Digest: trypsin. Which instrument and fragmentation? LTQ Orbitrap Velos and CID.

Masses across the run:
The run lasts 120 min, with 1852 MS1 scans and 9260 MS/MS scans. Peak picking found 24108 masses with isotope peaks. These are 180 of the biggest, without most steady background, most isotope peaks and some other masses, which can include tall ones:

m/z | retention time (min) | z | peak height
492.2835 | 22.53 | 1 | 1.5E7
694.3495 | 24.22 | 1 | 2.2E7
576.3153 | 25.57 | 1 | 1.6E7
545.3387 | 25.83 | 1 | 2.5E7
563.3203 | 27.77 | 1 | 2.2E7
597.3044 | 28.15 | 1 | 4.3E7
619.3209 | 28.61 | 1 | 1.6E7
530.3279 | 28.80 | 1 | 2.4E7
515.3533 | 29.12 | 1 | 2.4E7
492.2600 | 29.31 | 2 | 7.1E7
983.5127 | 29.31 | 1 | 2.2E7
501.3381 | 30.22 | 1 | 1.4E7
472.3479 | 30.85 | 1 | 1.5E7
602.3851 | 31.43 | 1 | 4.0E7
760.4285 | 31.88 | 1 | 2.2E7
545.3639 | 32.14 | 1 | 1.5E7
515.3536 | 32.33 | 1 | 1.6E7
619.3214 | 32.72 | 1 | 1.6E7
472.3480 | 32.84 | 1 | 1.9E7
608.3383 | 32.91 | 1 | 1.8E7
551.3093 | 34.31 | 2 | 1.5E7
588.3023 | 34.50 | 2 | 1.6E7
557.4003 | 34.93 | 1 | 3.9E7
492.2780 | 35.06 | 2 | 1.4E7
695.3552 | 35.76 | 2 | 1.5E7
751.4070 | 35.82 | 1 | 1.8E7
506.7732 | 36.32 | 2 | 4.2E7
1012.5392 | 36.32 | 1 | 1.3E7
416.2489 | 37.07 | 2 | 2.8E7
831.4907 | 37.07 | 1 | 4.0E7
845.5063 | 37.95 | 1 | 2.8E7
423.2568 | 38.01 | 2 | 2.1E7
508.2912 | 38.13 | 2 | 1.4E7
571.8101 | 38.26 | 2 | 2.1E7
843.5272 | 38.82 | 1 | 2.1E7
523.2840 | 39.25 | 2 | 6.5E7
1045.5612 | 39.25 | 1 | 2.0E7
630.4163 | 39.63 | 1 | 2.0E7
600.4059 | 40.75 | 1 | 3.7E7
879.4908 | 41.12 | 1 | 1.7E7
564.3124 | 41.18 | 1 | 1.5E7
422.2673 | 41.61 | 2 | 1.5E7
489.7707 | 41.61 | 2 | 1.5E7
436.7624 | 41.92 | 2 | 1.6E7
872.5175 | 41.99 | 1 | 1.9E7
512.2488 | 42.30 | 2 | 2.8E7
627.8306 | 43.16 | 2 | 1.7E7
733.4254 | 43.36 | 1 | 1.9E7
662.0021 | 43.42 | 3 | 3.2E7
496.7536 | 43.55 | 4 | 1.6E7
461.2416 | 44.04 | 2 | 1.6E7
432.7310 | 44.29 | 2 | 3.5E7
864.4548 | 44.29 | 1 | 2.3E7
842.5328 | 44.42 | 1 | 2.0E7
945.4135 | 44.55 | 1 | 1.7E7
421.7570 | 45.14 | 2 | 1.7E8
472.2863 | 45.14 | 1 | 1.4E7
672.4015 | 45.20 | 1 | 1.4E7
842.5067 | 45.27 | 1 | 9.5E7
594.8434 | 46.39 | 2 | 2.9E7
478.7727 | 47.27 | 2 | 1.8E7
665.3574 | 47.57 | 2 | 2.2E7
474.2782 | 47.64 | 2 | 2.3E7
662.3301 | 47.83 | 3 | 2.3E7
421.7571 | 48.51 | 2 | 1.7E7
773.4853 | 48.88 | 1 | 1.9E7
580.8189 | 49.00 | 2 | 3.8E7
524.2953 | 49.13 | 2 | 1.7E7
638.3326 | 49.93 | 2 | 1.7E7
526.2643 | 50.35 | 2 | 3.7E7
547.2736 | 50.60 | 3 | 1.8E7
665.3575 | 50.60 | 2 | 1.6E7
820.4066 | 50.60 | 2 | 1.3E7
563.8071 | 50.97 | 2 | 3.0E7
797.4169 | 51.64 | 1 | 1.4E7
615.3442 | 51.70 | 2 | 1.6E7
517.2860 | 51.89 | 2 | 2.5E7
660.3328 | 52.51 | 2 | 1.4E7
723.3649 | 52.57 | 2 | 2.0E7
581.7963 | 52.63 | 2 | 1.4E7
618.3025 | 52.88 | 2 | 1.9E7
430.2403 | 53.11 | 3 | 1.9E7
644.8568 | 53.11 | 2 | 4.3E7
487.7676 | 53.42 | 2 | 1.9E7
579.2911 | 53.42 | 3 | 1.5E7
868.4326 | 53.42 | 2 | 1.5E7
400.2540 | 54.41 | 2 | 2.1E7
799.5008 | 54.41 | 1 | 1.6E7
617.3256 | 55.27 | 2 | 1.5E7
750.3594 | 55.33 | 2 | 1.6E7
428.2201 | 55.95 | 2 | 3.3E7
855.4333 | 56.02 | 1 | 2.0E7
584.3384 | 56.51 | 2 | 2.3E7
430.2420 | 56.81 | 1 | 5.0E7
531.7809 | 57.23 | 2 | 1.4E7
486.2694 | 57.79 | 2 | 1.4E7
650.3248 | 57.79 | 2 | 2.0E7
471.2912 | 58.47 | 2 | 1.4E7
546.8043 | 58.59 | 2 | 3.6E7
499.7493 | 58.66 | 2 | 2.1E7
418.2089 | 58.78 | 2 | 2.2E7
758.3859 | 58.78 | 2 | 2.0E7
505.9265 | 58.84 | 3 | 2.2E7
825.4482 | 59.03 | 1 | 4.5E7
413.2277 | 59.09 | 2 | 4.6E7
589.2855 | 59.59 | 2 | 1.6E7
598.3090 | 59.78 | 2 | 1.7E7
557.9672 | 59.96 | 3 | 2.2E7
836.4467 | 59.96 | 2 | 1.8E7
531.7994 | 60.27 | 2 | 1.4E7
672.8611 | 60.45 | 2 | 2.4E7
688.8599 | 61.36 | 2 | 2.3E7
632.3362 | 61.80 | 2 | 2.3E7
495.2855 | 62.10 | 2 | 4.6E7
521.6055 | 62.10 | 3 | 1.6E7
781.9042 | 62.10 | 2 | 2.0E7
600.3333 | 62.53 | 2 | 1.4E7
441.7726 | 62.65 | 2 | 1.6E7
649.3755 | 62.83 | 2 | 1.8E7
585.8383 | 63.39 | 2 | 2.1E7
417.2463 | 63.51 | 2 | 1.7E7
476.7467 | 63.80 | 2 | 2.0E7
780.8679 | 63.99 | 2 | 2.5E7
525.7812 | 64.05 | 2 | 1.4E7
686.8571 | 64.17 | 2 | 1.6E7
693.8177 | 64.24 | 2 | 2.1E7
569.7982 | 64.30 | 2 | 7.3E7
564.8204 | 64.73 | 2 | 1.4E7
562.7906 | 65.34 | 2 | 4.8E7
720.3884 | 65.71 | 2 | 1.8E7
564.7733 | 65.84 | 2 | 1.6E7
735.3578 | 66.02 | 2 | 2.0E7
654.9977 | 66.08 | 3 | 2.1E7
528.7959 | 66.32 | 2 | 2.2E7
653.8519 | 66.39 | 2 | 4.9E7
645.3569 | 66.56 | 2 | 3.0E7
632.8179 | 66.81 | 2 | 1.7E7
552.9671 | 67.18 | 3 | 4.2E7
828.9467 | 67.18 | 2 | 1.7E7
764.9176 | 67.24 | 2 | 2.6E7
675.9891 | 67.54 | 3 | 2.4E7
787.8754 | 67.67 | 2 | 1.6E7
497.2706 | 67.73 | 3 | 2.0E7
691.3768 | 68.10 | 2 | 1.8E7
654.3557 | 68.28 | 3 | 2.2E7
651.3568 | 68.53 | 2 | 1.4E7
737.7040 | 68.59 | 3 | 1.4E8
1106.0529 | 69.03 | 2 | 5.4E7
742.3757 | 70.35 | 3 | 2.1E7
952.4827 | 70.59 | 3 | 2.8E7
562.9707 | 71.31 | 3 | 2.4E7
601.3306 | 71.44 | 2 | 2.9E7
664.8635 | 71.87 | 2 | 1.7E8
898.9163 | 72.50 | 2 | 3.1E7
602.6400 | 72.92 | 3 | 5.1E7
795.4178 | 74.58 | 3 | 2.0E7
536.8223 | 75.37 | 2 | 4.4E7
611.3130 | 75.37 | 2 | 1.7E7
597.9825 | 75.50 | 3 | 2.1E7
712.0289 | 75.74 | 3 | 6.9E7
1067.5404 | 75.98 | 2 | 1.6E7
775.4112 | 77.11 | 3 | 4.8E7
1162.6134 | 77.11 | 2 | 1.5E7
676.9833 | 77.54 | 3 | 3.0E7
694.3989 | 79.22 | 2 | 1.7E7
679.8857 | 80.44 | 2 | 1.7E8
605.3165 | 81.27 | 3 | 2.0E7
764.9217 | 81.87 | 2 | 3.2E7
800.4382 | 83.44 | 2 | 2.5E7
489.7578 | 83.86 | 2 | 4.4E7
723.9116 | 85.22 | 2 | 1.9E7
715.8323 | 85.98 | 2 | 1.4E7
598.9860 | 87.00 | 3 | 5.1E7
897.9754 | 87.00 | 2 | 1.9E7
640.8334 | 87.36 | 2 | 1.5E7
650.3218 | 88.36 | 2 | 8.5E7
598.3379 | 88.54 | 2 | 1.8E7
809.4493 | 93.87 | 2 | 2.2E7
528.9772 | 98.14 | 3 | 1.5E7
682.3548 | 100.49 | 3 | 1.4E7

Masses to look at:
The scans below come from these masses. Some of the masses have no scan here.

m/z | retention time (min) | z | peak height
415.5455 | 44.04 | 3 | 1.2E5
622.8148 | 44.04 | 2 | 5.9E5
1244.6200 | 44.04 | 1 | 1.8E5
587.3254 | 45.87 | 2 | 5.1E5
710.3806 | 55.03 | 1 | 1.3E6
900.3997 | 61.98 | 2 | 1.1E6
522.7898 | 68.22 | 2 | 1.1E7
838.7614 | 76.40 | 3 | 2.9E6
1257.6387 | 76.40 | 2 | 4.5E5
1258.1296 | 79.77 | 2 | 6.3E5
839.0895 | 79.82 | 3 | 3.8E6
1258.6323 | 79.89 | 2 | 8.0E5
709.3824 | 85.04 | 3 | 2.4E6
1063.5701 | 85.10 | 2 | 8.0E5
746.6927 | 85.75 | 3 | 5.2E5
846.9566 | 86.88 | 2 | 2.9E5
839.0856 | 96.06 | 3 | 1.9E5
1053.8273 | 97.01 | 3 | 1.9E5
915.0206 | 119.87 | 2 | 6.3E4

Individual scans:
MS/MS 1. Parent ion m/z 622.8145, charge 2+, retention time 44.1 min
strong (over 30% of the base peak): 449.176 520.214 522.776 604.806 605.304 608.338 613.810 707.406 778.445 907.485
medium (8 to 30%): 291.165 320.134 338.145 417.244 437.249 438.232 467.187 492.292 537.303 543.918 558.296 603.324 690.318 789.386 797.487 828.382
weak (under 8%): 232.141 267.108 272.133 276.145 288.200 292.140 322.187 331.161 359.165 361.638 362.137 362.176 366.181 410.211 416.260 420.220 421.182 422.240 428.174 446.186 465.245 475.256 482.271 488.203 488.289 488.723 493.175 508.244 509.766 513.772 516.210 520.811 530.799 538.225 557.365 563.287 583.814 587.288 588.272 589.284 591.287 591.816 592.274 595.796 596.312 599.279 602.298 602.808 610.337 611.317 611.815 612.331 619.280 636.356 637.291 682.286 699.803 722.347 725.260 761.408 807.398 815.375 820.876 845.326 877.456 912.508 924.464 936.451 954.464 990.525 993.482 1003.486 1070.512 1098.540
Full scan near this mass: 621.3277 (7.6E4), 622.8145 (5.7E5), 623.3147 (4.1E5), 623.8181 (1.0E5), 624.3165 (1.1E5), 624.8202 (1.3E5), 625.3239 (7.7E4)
ID: EAHEAVAVFGSK - confident
Annotation:
ion	m/z
y10²⁺	522.776
precursor-H2O²⁺	613.810
y6	608.338
y8	778.445
b5-H2O	520.214
y7	707.406
b4-H2O	449.176
y9	907.485
y4	438.232
b3-H2O	320.134
y5	537.303
b7-H2O	690.318
y11²⁺	558.296
b8-H2O	789.386
b4	467.187
y3	291.165
b3	338.145
b5	538.225
b6	637.291
b8	807.398
b9-H2O	936.451
b10-H2O	993.482
b9	954.464
b6-H2O	619.280
int. HE	267.108
y4-H2O	420.220
y10-H2O²⁺	513.772

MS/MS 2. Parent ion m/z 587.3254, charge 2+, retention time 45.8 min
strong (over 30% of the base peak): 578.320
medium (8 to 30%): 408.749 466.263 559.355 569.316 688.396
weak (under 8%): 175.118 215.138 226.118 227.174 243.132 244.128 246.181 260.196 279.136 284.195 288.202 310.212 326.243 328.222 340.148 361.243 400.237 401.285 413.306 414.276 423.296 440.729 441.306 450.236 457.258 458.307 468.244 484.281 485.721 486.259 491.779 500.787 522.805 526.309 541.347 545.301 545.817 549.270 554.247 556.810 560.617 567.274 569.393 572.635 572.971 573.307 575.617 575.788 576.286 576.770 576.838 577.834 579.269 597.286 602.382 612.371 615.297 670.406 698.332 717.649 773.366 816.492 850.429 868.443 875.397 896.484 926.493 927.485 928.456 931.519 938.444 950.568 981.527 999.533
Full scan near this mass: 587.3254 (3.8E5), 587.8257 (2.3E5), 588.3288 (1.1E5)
ID: ELDKETGLIR - confident
Annotation:
ion	m/z
precursor-H2O²⁺	578.320
y6	688.396
y5	559.355
y7²⁺	408.749
y8²⁺	466.263
y4	458.307
b5-H2O	597.286
y9²⁺	522.805
b9-H2O	981.527
y2	288.202
y8	931.519
b4-H2O	468.244
y7	816.492
y1	175.118
int. DK	244.128
b7	773.366
b5	615.297
b6-H2O	698.332
a2	215.138
b9	999.533
b3-H2O	340.148
b8-H2O	868.443
int. LI	227.174
y3	401.285
b4	486.259
y8-H2O²⁺	457.258
y7-NH3²⁺	400.237
b2	243.132
y5-H2O	541.347
int. GLI	284.195

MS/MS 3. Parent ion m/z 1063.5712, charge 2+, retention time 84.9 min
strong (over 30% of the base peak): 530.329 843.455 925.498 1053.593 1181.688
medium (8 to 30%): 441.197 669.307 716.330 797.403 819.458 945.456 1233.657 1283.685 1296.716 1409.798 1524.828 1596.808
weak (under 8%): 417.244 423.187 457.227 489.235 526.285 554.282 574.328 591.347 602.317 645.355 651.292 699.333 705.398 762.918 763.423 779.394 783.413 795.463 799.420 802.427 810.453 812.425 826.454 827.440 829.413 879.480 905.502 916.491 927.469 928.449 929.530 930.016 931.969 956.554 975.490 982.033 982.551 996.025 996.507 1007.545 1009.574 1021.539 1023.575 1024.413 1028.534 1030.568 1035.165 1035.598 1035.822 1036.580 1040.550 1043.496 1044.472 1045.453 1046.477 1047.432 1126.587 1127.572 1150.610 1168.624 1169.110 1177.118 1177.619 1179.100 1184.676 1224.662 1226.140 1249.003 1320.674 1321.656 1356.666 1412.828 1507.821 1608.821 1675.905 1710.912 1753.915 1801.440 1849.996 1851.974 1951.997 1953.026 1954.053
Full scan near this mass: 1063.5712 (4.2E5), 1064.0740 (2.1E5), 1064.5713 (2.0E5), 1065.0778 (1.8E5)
ID: YLPDIDLDKPIPTDILER - confident
Annotation:
ion	m/z
y16²⁺	925.498
y7	843.455
y10	1181.688
y9	1053.593
y4	530.329
y14²⁺	819.458
int. PDIDLD	669.307
int. PDID	441.197
y12	1409.798
b8	945.456
b14	1596.808
b11	1283.685
y11	1296.716
y13	1524.828
y16-H2O²⁺	916.491
int. PDIDL	554.282
y12²⁺	705.398
y13²⁺ isotope	763.423
y16	1849.996
b6-H2O	699.333
b5	602.317
y17²⁺	982.033
y5	645.355
y13²⁺	762.918
y10²⁺	591.347
int. DIDL	457.227
b4	489.235
b7-H2O	812.425
y14-H2O²⁺	810.453
y3	417.244

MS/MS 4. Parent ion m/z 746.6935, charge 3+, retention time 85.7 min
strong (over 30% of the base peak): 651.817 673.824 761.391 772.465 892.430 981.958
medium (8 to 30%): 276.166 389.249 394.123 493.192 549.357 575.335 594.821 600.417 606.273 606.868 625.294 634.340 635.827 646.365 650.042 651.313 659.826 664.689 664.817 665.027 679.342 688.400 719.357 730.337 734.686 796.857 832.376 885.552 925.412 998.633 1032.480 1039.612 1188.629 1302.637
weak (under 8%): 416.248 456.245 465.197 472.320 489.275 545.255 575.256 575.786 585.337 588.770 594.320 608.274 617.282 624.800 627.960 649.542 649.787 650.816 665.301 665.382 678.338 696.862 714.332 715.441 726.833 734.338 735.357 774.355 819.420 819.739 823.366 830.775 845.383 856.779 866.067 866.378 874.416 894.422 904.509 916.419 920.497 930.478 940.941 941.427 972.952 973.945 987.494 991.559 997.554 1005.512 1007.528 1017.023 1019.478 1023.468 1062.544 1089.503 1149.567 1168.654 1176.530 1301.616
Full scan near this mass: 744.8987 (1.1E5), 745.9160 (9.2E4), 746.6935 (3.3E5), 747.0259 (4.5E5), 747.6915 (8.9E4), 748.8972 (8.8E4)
ID: SISENSEKDVSGIMDAWITR - confident
Annotation:
ion	m/z
b13²⁺	673.824
b18²⁺	981.958
y7	892.430
y6	761.391
b16²⁺	832.376
b19²⁺	1032.480
y3	389.249
b17²⁺	925.412
y2	276.166
b15²⁺	796.857
y5	646.365
b14-H2O²⁺	730.337
b13-H2O²⁺	664.817
y9	1062.544
b19-H2O²⁺	1023.468
b12²⁺	617.282
b12-H2O²⁺	608.274
y10	1149.567
y18²⁺	1019.478
b10²⁺	545.255
b11²⁺	588.770
b10	1089.503
b18-H2O²⁺	972.952
y8	1005.512
b16-H2O²⁺	823.366
b11	1176.530
y7-H2O	874.416

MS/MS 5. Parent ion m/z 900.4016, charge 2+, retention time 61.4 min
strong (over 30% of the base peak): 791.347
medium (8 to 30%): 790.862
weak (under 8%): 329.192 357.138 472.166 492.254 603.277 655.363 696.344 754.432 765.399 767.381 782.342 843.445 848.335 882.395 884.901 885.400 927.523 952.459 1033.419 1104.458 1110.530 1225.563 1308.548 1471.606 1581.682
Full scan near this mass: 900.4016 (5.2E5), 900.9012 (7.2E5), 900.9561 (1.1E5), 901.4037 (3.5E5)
ID: AFPGSN[Deamidated]DGTGGAAGFYGPR - fairly confident
Annotation:
ion	m/z
y17²⁺	791.347
y17-H2O²⁺	782.342
y6	696.344
y12	1110.530
y7	767.381
y10	952.459
y4	492.254
int. PGSN[Deamidated]D	472.166
b13	1104.458
b16	1471.606
y13	1225.563
y3	329.192
b12	1033.419
int. PGSN[Deamidated]	357.138
b9	848.335
b15	1308.548
y17	1581.682

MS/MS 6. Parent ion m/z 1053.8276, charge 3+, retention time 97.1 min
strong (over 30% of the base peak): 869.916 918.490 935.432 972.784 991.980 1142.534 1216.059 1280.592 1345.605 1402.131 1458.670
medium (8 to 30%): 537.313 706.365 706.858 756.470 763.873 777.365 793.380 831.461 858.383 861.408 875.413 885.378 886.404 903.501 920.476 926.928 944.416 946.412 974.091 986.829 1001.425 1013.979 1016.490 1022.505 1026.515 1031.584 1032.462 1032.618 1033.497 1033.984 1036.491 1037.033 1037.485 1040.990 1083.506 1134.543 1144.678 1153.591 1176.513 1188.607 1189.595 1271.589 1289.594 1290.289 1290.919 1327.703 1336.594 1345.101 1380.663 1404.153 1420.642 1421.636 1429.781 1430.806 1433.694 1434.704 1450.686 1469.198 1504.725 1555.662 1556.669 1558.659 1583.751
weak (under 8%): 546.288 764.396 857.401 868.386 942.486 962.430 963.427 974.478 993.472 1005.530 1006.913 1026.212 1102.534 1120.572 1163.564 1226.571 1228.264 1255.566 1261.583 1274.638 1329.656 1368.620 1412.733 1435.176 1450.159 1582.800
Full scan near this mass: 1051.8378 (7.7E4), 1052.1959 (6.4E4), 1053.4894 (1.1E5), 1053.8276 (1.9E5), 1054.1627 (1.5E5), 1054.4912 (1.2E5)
ID: none found

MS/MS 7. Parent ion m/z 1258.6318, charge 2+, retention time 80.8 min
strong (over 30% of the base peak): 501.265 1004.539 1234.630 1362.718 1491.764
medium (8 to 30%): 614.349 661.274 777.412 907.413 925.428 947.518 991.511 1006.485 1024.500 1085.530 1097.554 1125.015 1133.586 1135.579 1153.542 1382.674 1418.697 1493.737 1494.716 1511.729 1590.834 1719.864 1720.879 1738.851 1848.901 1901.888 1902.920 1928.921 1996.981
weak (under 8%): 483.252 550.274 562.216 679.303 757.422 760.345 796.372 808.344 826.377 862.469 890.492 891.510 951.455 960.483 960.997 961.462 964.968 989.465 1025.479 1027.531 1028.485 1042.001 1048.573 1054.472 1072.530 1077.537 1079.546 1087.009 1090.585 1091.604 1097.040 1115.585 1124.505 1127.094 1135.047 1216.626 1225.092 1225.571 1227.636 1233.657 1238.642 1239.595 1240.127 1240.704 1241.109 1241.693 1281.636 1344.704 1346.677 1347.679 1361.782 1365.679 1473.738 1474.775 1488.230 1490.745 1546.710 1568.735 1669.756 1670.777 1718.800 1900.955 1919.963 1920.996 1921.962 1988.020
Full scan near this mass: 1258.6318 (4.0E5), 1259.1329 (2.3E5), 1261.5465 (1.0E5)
ID: VFVSYAEEVEKTQ[Deamidated]GGLYIPDAAK isolated at M+1 - fairly confident
Annotation:
ion	m/z
y5	501.265
y10	1004.539
y12	1234.630
y13	1362.718
y14	1491.764
y6	614.349
b13	1511.729
y7	777.412
y18-NH3	1902.920
y11	1133.586
y15	1590.834
b10	1153.542
b9	1024.500
b13-H2O	1493.737
b8-H2O	907.413
b12	1382.674
b8	925.428
y16 isotope	1720.879
b17	1901.888
y9	947.518
y16	1719.864
b16	1738.851
b18-H2O	1996.981
b13-NH3	1494.716
y20²⁺	1085.530
b9-H2O	1006.485
y17	1848.901
b14	1568.735
y18	1919.963
y14-H2O	1473.738
y21²⁺	1135.047
b12-NH3	1365.679
y8	890.492
y19²⁺	1042.001
y5-H2O	483.252
y11-H2O	1115.585
b11	1281.636
y12-H2O	1216.626
b7	796.372
b17²⁺	951.455
y18²⁺	960.483
y13-H2O	1344.704

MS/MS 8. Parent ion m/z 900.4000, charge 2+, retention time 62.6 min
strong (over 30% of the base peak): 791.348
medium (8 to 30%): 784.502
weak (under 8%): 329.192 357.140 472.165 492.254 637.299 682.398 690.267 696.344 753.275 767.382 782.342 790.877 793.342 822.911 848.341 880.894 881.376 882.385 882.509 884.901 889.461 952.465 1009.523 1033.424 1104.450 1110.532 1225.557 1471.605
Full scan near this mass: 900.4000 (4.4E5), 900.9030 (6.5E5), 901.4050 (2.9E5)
Same precursor as scan 5. The peaks in common include that scan's y3, y4, y6, y7, y10, y12, y13 and y17²⁺.
ID: AFPGSN[Deamidated]DGTGGAAGFYGPR - leaning
Annotation:
ion	m/z
y17²⁺	791.348
y17-H2O²⁺	782.342
y6	696.344
y12	1110.532
y7	767.382
y10	952.465
int. PGSN[Deamidated]D	472.165
b13	1104.450
y4	492.254
y13	1225.557
b16	1471.605
b12	1033.424
b9	848.341
int. PGSN[Deamidated]	357.140
y3	329.192
b7	690.267

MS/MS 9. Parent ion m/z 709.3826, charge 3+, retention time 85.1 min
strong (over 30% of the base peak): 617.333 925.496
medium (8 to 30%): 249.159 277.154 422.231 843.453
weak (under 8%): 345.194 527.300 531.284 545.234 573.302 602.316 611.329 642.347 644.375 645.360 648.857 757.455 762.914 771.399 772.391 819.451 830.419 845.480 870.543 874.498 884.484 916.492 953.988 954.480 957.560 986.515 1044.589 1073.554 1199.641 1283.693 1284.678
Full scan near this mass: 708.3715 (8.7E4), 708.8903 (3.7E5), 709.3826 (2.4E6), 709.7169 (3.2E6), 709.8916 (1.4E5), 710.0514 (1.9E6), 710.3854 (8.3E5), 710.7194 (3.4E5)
The same neutral mass as scan 3, at another charge and at about the same time. Recurring here: scan 3's b5, b11, y5, y7, y13²⁺, y14²⁺ and y16²⁺.
ID: YLPDIDLDKPIPTDILER - fairly confident
Annotation:
ion	m/z
y16³⁺	617.333
y16²⁺	925.496
a2	249.159
y7²⁺	422.231
b2	277.154
y7	843.453
b11²⁺	642.347
y13²⁺	762.914
b5	602.316
b11	1283.693
y16-H2O²⁺	916.492
y14²⁺	819.451
y11²⁺	648.857
y9²⁺	527.300
b9	1073.554
y5	645.360
b7	830.419

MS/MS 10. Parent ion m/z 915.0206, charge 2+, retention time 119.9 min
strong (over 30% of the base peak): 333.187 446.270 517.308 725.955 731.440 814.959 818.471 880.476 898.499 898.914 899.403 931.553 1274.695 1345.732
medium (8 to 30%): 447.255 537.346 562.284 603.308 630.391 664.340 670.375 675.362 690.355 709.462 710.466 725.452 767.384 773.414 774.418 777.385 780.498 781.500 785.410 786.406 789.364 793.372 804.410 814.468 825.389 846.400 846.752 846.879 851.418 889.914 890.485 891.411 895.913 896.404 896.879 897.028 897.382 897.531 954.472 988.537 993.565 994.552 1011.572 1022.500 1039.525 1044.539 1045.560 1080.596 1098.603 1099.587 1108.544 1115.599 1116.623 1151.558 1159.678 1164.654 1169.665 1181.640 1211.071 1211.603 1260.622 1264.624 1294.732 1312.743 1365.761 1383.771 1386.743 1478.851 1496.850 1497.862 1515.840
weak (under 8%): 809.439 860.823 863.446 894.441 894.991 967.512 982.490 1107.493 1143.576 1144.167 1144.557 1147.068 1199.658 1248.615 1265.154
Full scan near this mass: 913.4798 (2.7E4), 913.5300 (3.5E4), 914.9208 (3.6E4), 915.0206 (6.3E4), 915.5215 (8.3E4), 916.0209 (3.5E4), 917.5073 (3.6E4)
ID: LSLGLADDLLSTLALSAR - confident
Annotation:
ion	m/z
y8	818.471
y5	517.308
y9	931.553
y13	1345.732
y3	333.187
y4	446.270
y7	731.440
y12	1274.695
b9	898.499
b9-H2O	880.476
y16²⁺	814.959
b10	1011.572
b15 isotope	1497.862
b15	1496.850
b10-H2O	993.565
y6	630.391
b15-H2O	1478.851
y11	1159.678
b14	1383.771
b13-H2O	1294.732
b11	1098.603
b6-H2O	537.346
b12-H2O	1181.640
b11-H2O	1080.596
b14-H2O	1365.761
y15	1515.840
b8-H2O	767.384
b13	1312.743
b8	785.410
b7	670.375
b12	1199.658

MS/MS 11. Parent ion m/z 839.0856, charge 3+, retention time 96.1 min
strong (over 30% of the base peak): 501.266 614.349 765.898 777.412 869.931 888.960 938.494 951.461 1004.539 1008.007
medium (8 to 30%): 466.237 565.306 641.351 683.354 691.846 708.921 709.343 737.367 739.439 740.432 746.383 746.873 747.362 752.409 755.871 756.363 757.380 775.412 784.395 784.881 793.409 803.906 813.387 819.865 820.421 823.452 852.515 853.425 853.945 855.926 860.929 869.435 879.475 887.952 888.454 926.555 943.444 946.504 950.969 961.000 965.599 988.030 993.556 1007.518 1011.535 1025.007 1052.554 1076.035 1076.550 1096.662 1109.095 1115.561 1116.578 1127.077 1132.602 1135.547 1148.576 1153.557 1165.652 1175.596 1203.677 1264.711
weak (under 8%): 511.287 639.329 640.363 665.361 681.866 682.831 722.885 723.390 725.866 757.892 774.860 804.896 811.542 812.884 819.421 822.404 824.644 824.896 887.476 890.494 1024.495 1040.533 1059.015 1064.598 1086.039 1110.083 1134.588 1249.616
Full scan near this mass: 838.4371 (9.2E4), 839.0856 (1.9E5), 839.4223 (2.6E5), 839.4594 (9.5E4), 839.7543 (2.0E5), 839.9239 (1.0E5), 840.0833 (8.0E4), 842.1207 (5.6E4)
ID: VFVSYAEEVEKTQ[Deamidated]GGLYIPDAAK - fairly confident
Annotation:
ion	m/z
y7	777.412
b16²⁺	869.931
y5	501.266
y6	614.349
b18²⁺	1008.007
b17²⁺	951.461
y10	1004.539
b15²⁺	813.387
b13-H2O²⁺	747.362
b13²⁺	756.363
b16-H2O²⁺	860.929
b14²⁺	784.881
b12²⁺	691.846
y14²⁺	746.383
y11-H2O	1115.561
y13²⁺	681.866
b12-H2O²⁺	682.831
y8	890.494
b9	1024.495

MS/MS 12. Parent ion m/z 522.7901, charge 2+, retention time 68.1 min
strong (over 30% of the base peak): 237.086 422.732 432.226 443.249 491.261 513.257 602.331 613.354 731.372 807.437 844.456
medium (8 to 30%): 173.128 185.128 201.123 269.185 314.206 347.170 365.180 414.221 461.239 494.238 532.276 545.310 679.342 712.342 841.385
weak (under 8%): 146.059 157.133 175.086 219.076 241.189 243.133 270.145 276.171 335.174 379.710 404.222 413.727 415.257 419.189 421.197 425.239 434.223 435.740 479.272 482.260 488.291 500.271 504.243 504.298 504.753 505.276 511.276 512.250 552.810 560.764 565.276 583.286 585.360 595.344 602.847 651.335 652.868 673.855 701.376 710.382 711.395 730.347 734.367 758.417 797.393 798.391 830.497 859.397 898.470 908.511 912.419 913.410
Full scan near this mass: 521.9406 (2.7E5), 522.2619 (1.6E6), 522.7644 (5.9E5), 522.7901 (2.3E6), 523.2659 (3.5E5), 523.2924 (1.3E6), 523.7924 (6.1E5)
ID: none found

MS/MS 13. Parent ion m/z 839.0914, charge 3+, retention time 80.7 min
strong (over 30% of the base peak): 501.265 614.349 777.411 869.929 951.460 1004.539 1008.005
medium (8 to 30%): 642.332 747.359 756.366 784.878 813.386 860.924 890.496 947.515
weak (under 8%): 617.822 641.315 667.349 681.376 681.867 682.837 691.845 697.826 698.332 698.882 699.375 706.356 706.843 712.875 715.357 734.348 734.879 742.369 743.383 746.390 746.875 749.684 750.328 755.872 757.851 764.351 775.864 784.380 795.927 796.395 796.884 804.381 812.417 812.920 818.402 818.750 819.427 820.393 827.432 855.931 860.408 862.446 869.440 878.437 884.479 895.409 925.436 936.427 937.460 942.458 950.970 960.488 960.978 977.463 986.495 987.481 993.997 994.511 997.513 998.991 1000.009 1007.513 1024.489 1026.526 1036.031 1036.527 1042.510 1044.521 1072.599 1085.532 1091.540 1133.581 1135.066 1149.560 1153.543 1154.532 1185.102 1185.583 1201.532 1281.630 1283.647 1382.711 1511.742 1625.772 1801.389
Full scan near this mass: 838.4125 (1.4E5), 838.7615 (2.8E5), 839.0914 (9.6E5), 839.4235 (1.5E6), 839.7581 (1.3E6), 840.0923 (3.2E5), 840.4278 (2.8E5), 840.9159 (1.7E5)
The same precursor as scan 11, but 15 min earlier. Recurring here: scan 11's b18²⁺, y5, y6, y7, y8, y10, y13²⁺ and y14²⁺.
ID: VFVSYAEEVEKTQ[Deamidated]GGLYIPDAAK - confident
Annotation:
ion	m/z
y7	777.411
b16²⁺	869.929
y5	501.265
y6	614.349
b17²⁺	951.460
b18²⁺	1008.005
y10	1004.539
b15²⁺	813.386
b13-H2O²⁺	747.359
b13²⁺	756.366
b14²⁺	784.878
b16-H2O²⁺	860.924
y9	947.515
y8	890.496
y21²⁺	1135.066
b12-H2O²⁺	682.837
b12²⁺	691.845
y20²⁺	1085.532
b10	1153.543
b15-H2O²⁺	804.381
y13²⁺	681.867
b17-H2O²⁺	942.458
b21²⁺	1149.560
y11	1133.581
b18-H2O²⁺	998.991
b9	1024.489
b7	796.395
b8	925.436
b11²⁺	641.315
b11	1281.630
y14²⁺	746.390
y18²⁺	960.488
b13	1511.742
b14-H2O²⁺	775.864
b22²⁺	1185.102
b6	667.349
b15	1625.772
y15²⁺	795.927
y12²⁺	617.822
b12	1382.711

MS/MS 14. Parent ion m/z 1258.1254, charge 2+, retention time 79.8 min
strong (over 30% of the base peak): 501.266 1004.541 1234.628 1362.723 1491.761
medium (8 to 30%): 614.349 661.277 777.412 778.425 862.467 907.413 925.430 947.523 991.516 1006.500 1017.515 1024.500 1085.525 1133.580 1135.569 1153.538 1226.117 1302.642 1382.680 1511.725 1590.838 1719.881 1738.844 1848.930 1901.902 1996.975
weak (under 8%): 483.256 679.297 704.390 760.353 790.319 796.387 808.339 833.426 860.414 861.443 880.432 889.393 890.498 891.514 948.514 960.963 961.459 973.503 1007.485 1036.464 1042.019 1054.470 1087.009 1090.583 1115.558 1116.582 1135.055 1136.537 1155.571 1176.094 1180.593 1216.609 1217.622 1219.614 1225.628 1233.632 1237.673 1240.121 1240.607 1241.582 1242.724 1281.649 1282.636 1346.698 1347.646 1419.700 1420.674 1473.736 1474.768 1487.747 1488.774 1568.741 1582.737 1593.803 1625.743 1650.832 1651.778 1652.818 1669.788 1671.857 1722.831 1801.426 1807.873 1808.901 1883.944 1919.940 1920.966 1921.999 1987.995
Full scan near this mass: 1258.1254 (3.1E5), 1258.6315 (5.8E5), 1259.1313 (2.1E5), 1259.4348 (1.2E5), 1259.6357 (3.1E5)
The same neutral mass as scan 11, at another charge, but 16 min earlier. The peaks in common include that scan's b9, y5, y6, y7, y8 and y10.
ID: VFVSYAEEVEKTQ[Deamidated]GGLYIPDAAK - confident
Annotation:
ion	m/z
y5	501.266
y12	1234.628
y10	1004.541
y13	1362.723
y14	1491.761
b13	1511.725
y11	1133.580
y7	777.412
y6	614.349
b9	1024.500
y15	1590.838
b12	1382.680
b10	1153.538
b8	925.430
b8-H2O	907.413
b17	1901.902
y16	1719.881
b18-H2O	1996.975
y20²⁺	1085.525
y9	947.523
b16	1738.844
y17	1848.930
b9-H2O	1006.500
y21²⁺	1135.055
y8	890.498
b14	1568.741
y5-H2O	483.256
y12-NH3	1217.622
y18	1919.940
y12-H2O	1216.609
y14-H2O	1473.736
b11	1281.649
b15	1625.743
y11-H2O	1115.558
y19²⁺	1042.019
b7	796.387

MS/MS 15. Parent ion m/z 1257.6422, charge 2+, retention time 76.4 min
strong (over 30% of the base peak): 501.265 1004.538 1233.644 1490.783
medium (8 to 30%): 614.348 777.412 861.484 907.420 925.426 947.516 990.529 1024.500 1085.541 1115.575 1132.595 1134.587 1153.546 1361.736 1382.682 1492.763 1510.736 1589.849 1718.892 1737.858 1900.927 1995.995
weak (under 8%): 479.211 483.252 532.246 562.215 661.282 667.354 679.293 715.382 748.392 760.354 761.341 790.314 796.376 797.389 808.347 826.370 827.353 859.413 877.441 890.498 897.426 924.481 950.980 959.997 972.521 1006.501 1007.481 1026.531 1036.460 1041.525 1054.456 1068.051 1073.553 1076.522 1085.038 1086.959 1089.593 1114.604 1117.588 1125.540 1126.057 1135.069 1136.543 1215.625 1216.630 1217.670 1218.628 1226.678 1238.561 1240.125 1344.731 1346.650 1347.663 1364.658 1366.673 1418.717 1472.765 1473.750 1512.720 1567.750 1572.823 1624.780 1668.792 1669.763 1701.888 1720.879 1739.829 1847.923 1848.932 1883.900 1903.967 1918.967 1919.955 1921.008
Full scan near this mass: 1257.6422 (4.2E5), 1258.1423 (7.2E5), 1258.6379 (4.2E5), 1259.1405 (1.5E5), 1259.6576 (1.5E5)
Against scan 11, the neutral mass is about 0.97 Da lighter. The peaks in common include scan 11's b9, y5, y6, y7, y8 and y10.
ID: VFVSYAEEVEKTQGGLYIPDAAK - confident
Annotation:
ion	m/z
y5	501.265
y12	1233.644
y10	1004.538
y14	1490.783
y13	1361.736
y6	614.348
y7	777.412
b8	925.426
b12	1382.682
b13	1510.736
y15	1589.849
b10	1153.546
b17	1900.927
b8-H2O	907.420
b9	1024.500
y11	1132.595
y11-NH3	1115.575
b18-H2O	1995.995
y9	947.516
y16	1718.892
b16	1737.858
y20²⁺ isotope	1085.541
y17 isotope	1848.932
y8	890.498
y20²⁺	1085.038
y18 isotope	1919.955
b14	1567.750
b12-H2O	1364.658
y12-NH3	1216.630
y5-H2O	483.252
y14-H2O	1472.765
y18	1918.967
y19²⁺	1041.525
y12-H2O	1215.625
y17	1847.923
y21-NH3²⁺	1126.057
b7	796.376
y15-NH3	1572.823
y14-NH3	1473.750
y20-NH3²⁺	1076.522
y18²⁺	959.997
b17-NH3	1883.900
a10	1125.540
y17²⁺	924.481
b15	1624.780

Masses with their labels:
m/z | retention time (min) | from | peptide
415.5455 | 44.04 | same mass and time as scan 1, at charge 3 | EAHEAVAVFGSK
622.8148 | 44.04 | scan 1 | EAHEAVAVFGSK
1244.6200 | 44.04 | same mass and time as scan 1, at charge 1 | EAHEAVAVFGSK
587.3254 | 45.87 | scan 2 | ELDKETGLIR
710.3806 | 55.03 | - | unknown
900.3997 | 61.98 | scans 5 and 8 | AFPGSN[Deamidated]DGTGGAAGFYGPR
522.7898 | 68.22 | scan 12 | unknown
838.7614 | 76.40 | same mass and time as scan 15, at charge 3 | VFVSYAEEVEKTQGGLYIPDAAK
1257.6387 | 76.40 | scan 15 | VFVSYAEEVEKTQGGLYIPDAAK
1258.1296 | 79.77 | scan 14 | VFVSYAEEVEKTQ[Deamidated]GGLYIPDAAK
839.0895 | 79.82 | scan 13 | VFVSYAEEVEKTQ[Deamidated]GGLYIPDAAK
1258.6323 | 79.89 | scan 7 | VFVSYAEEVEKTQ[Deamidated]GGLYIPDAAK isolated at M+1
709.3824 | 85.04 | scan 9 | YLPDIDLDKPIPTDILER
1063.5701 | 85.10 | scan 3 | YLPDIDLDKPIPTDILER
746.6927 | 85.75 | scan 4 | SISENSEKDVSGIMDAWITR
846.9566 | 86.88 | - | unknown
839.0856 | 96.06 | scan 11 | VFVSYAEEVEKTQ[Deamidated]GGLYIPDAAK
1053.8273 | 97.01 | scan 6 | unknown
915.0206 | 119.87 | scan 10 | LSLGLADDLLSTLALSAR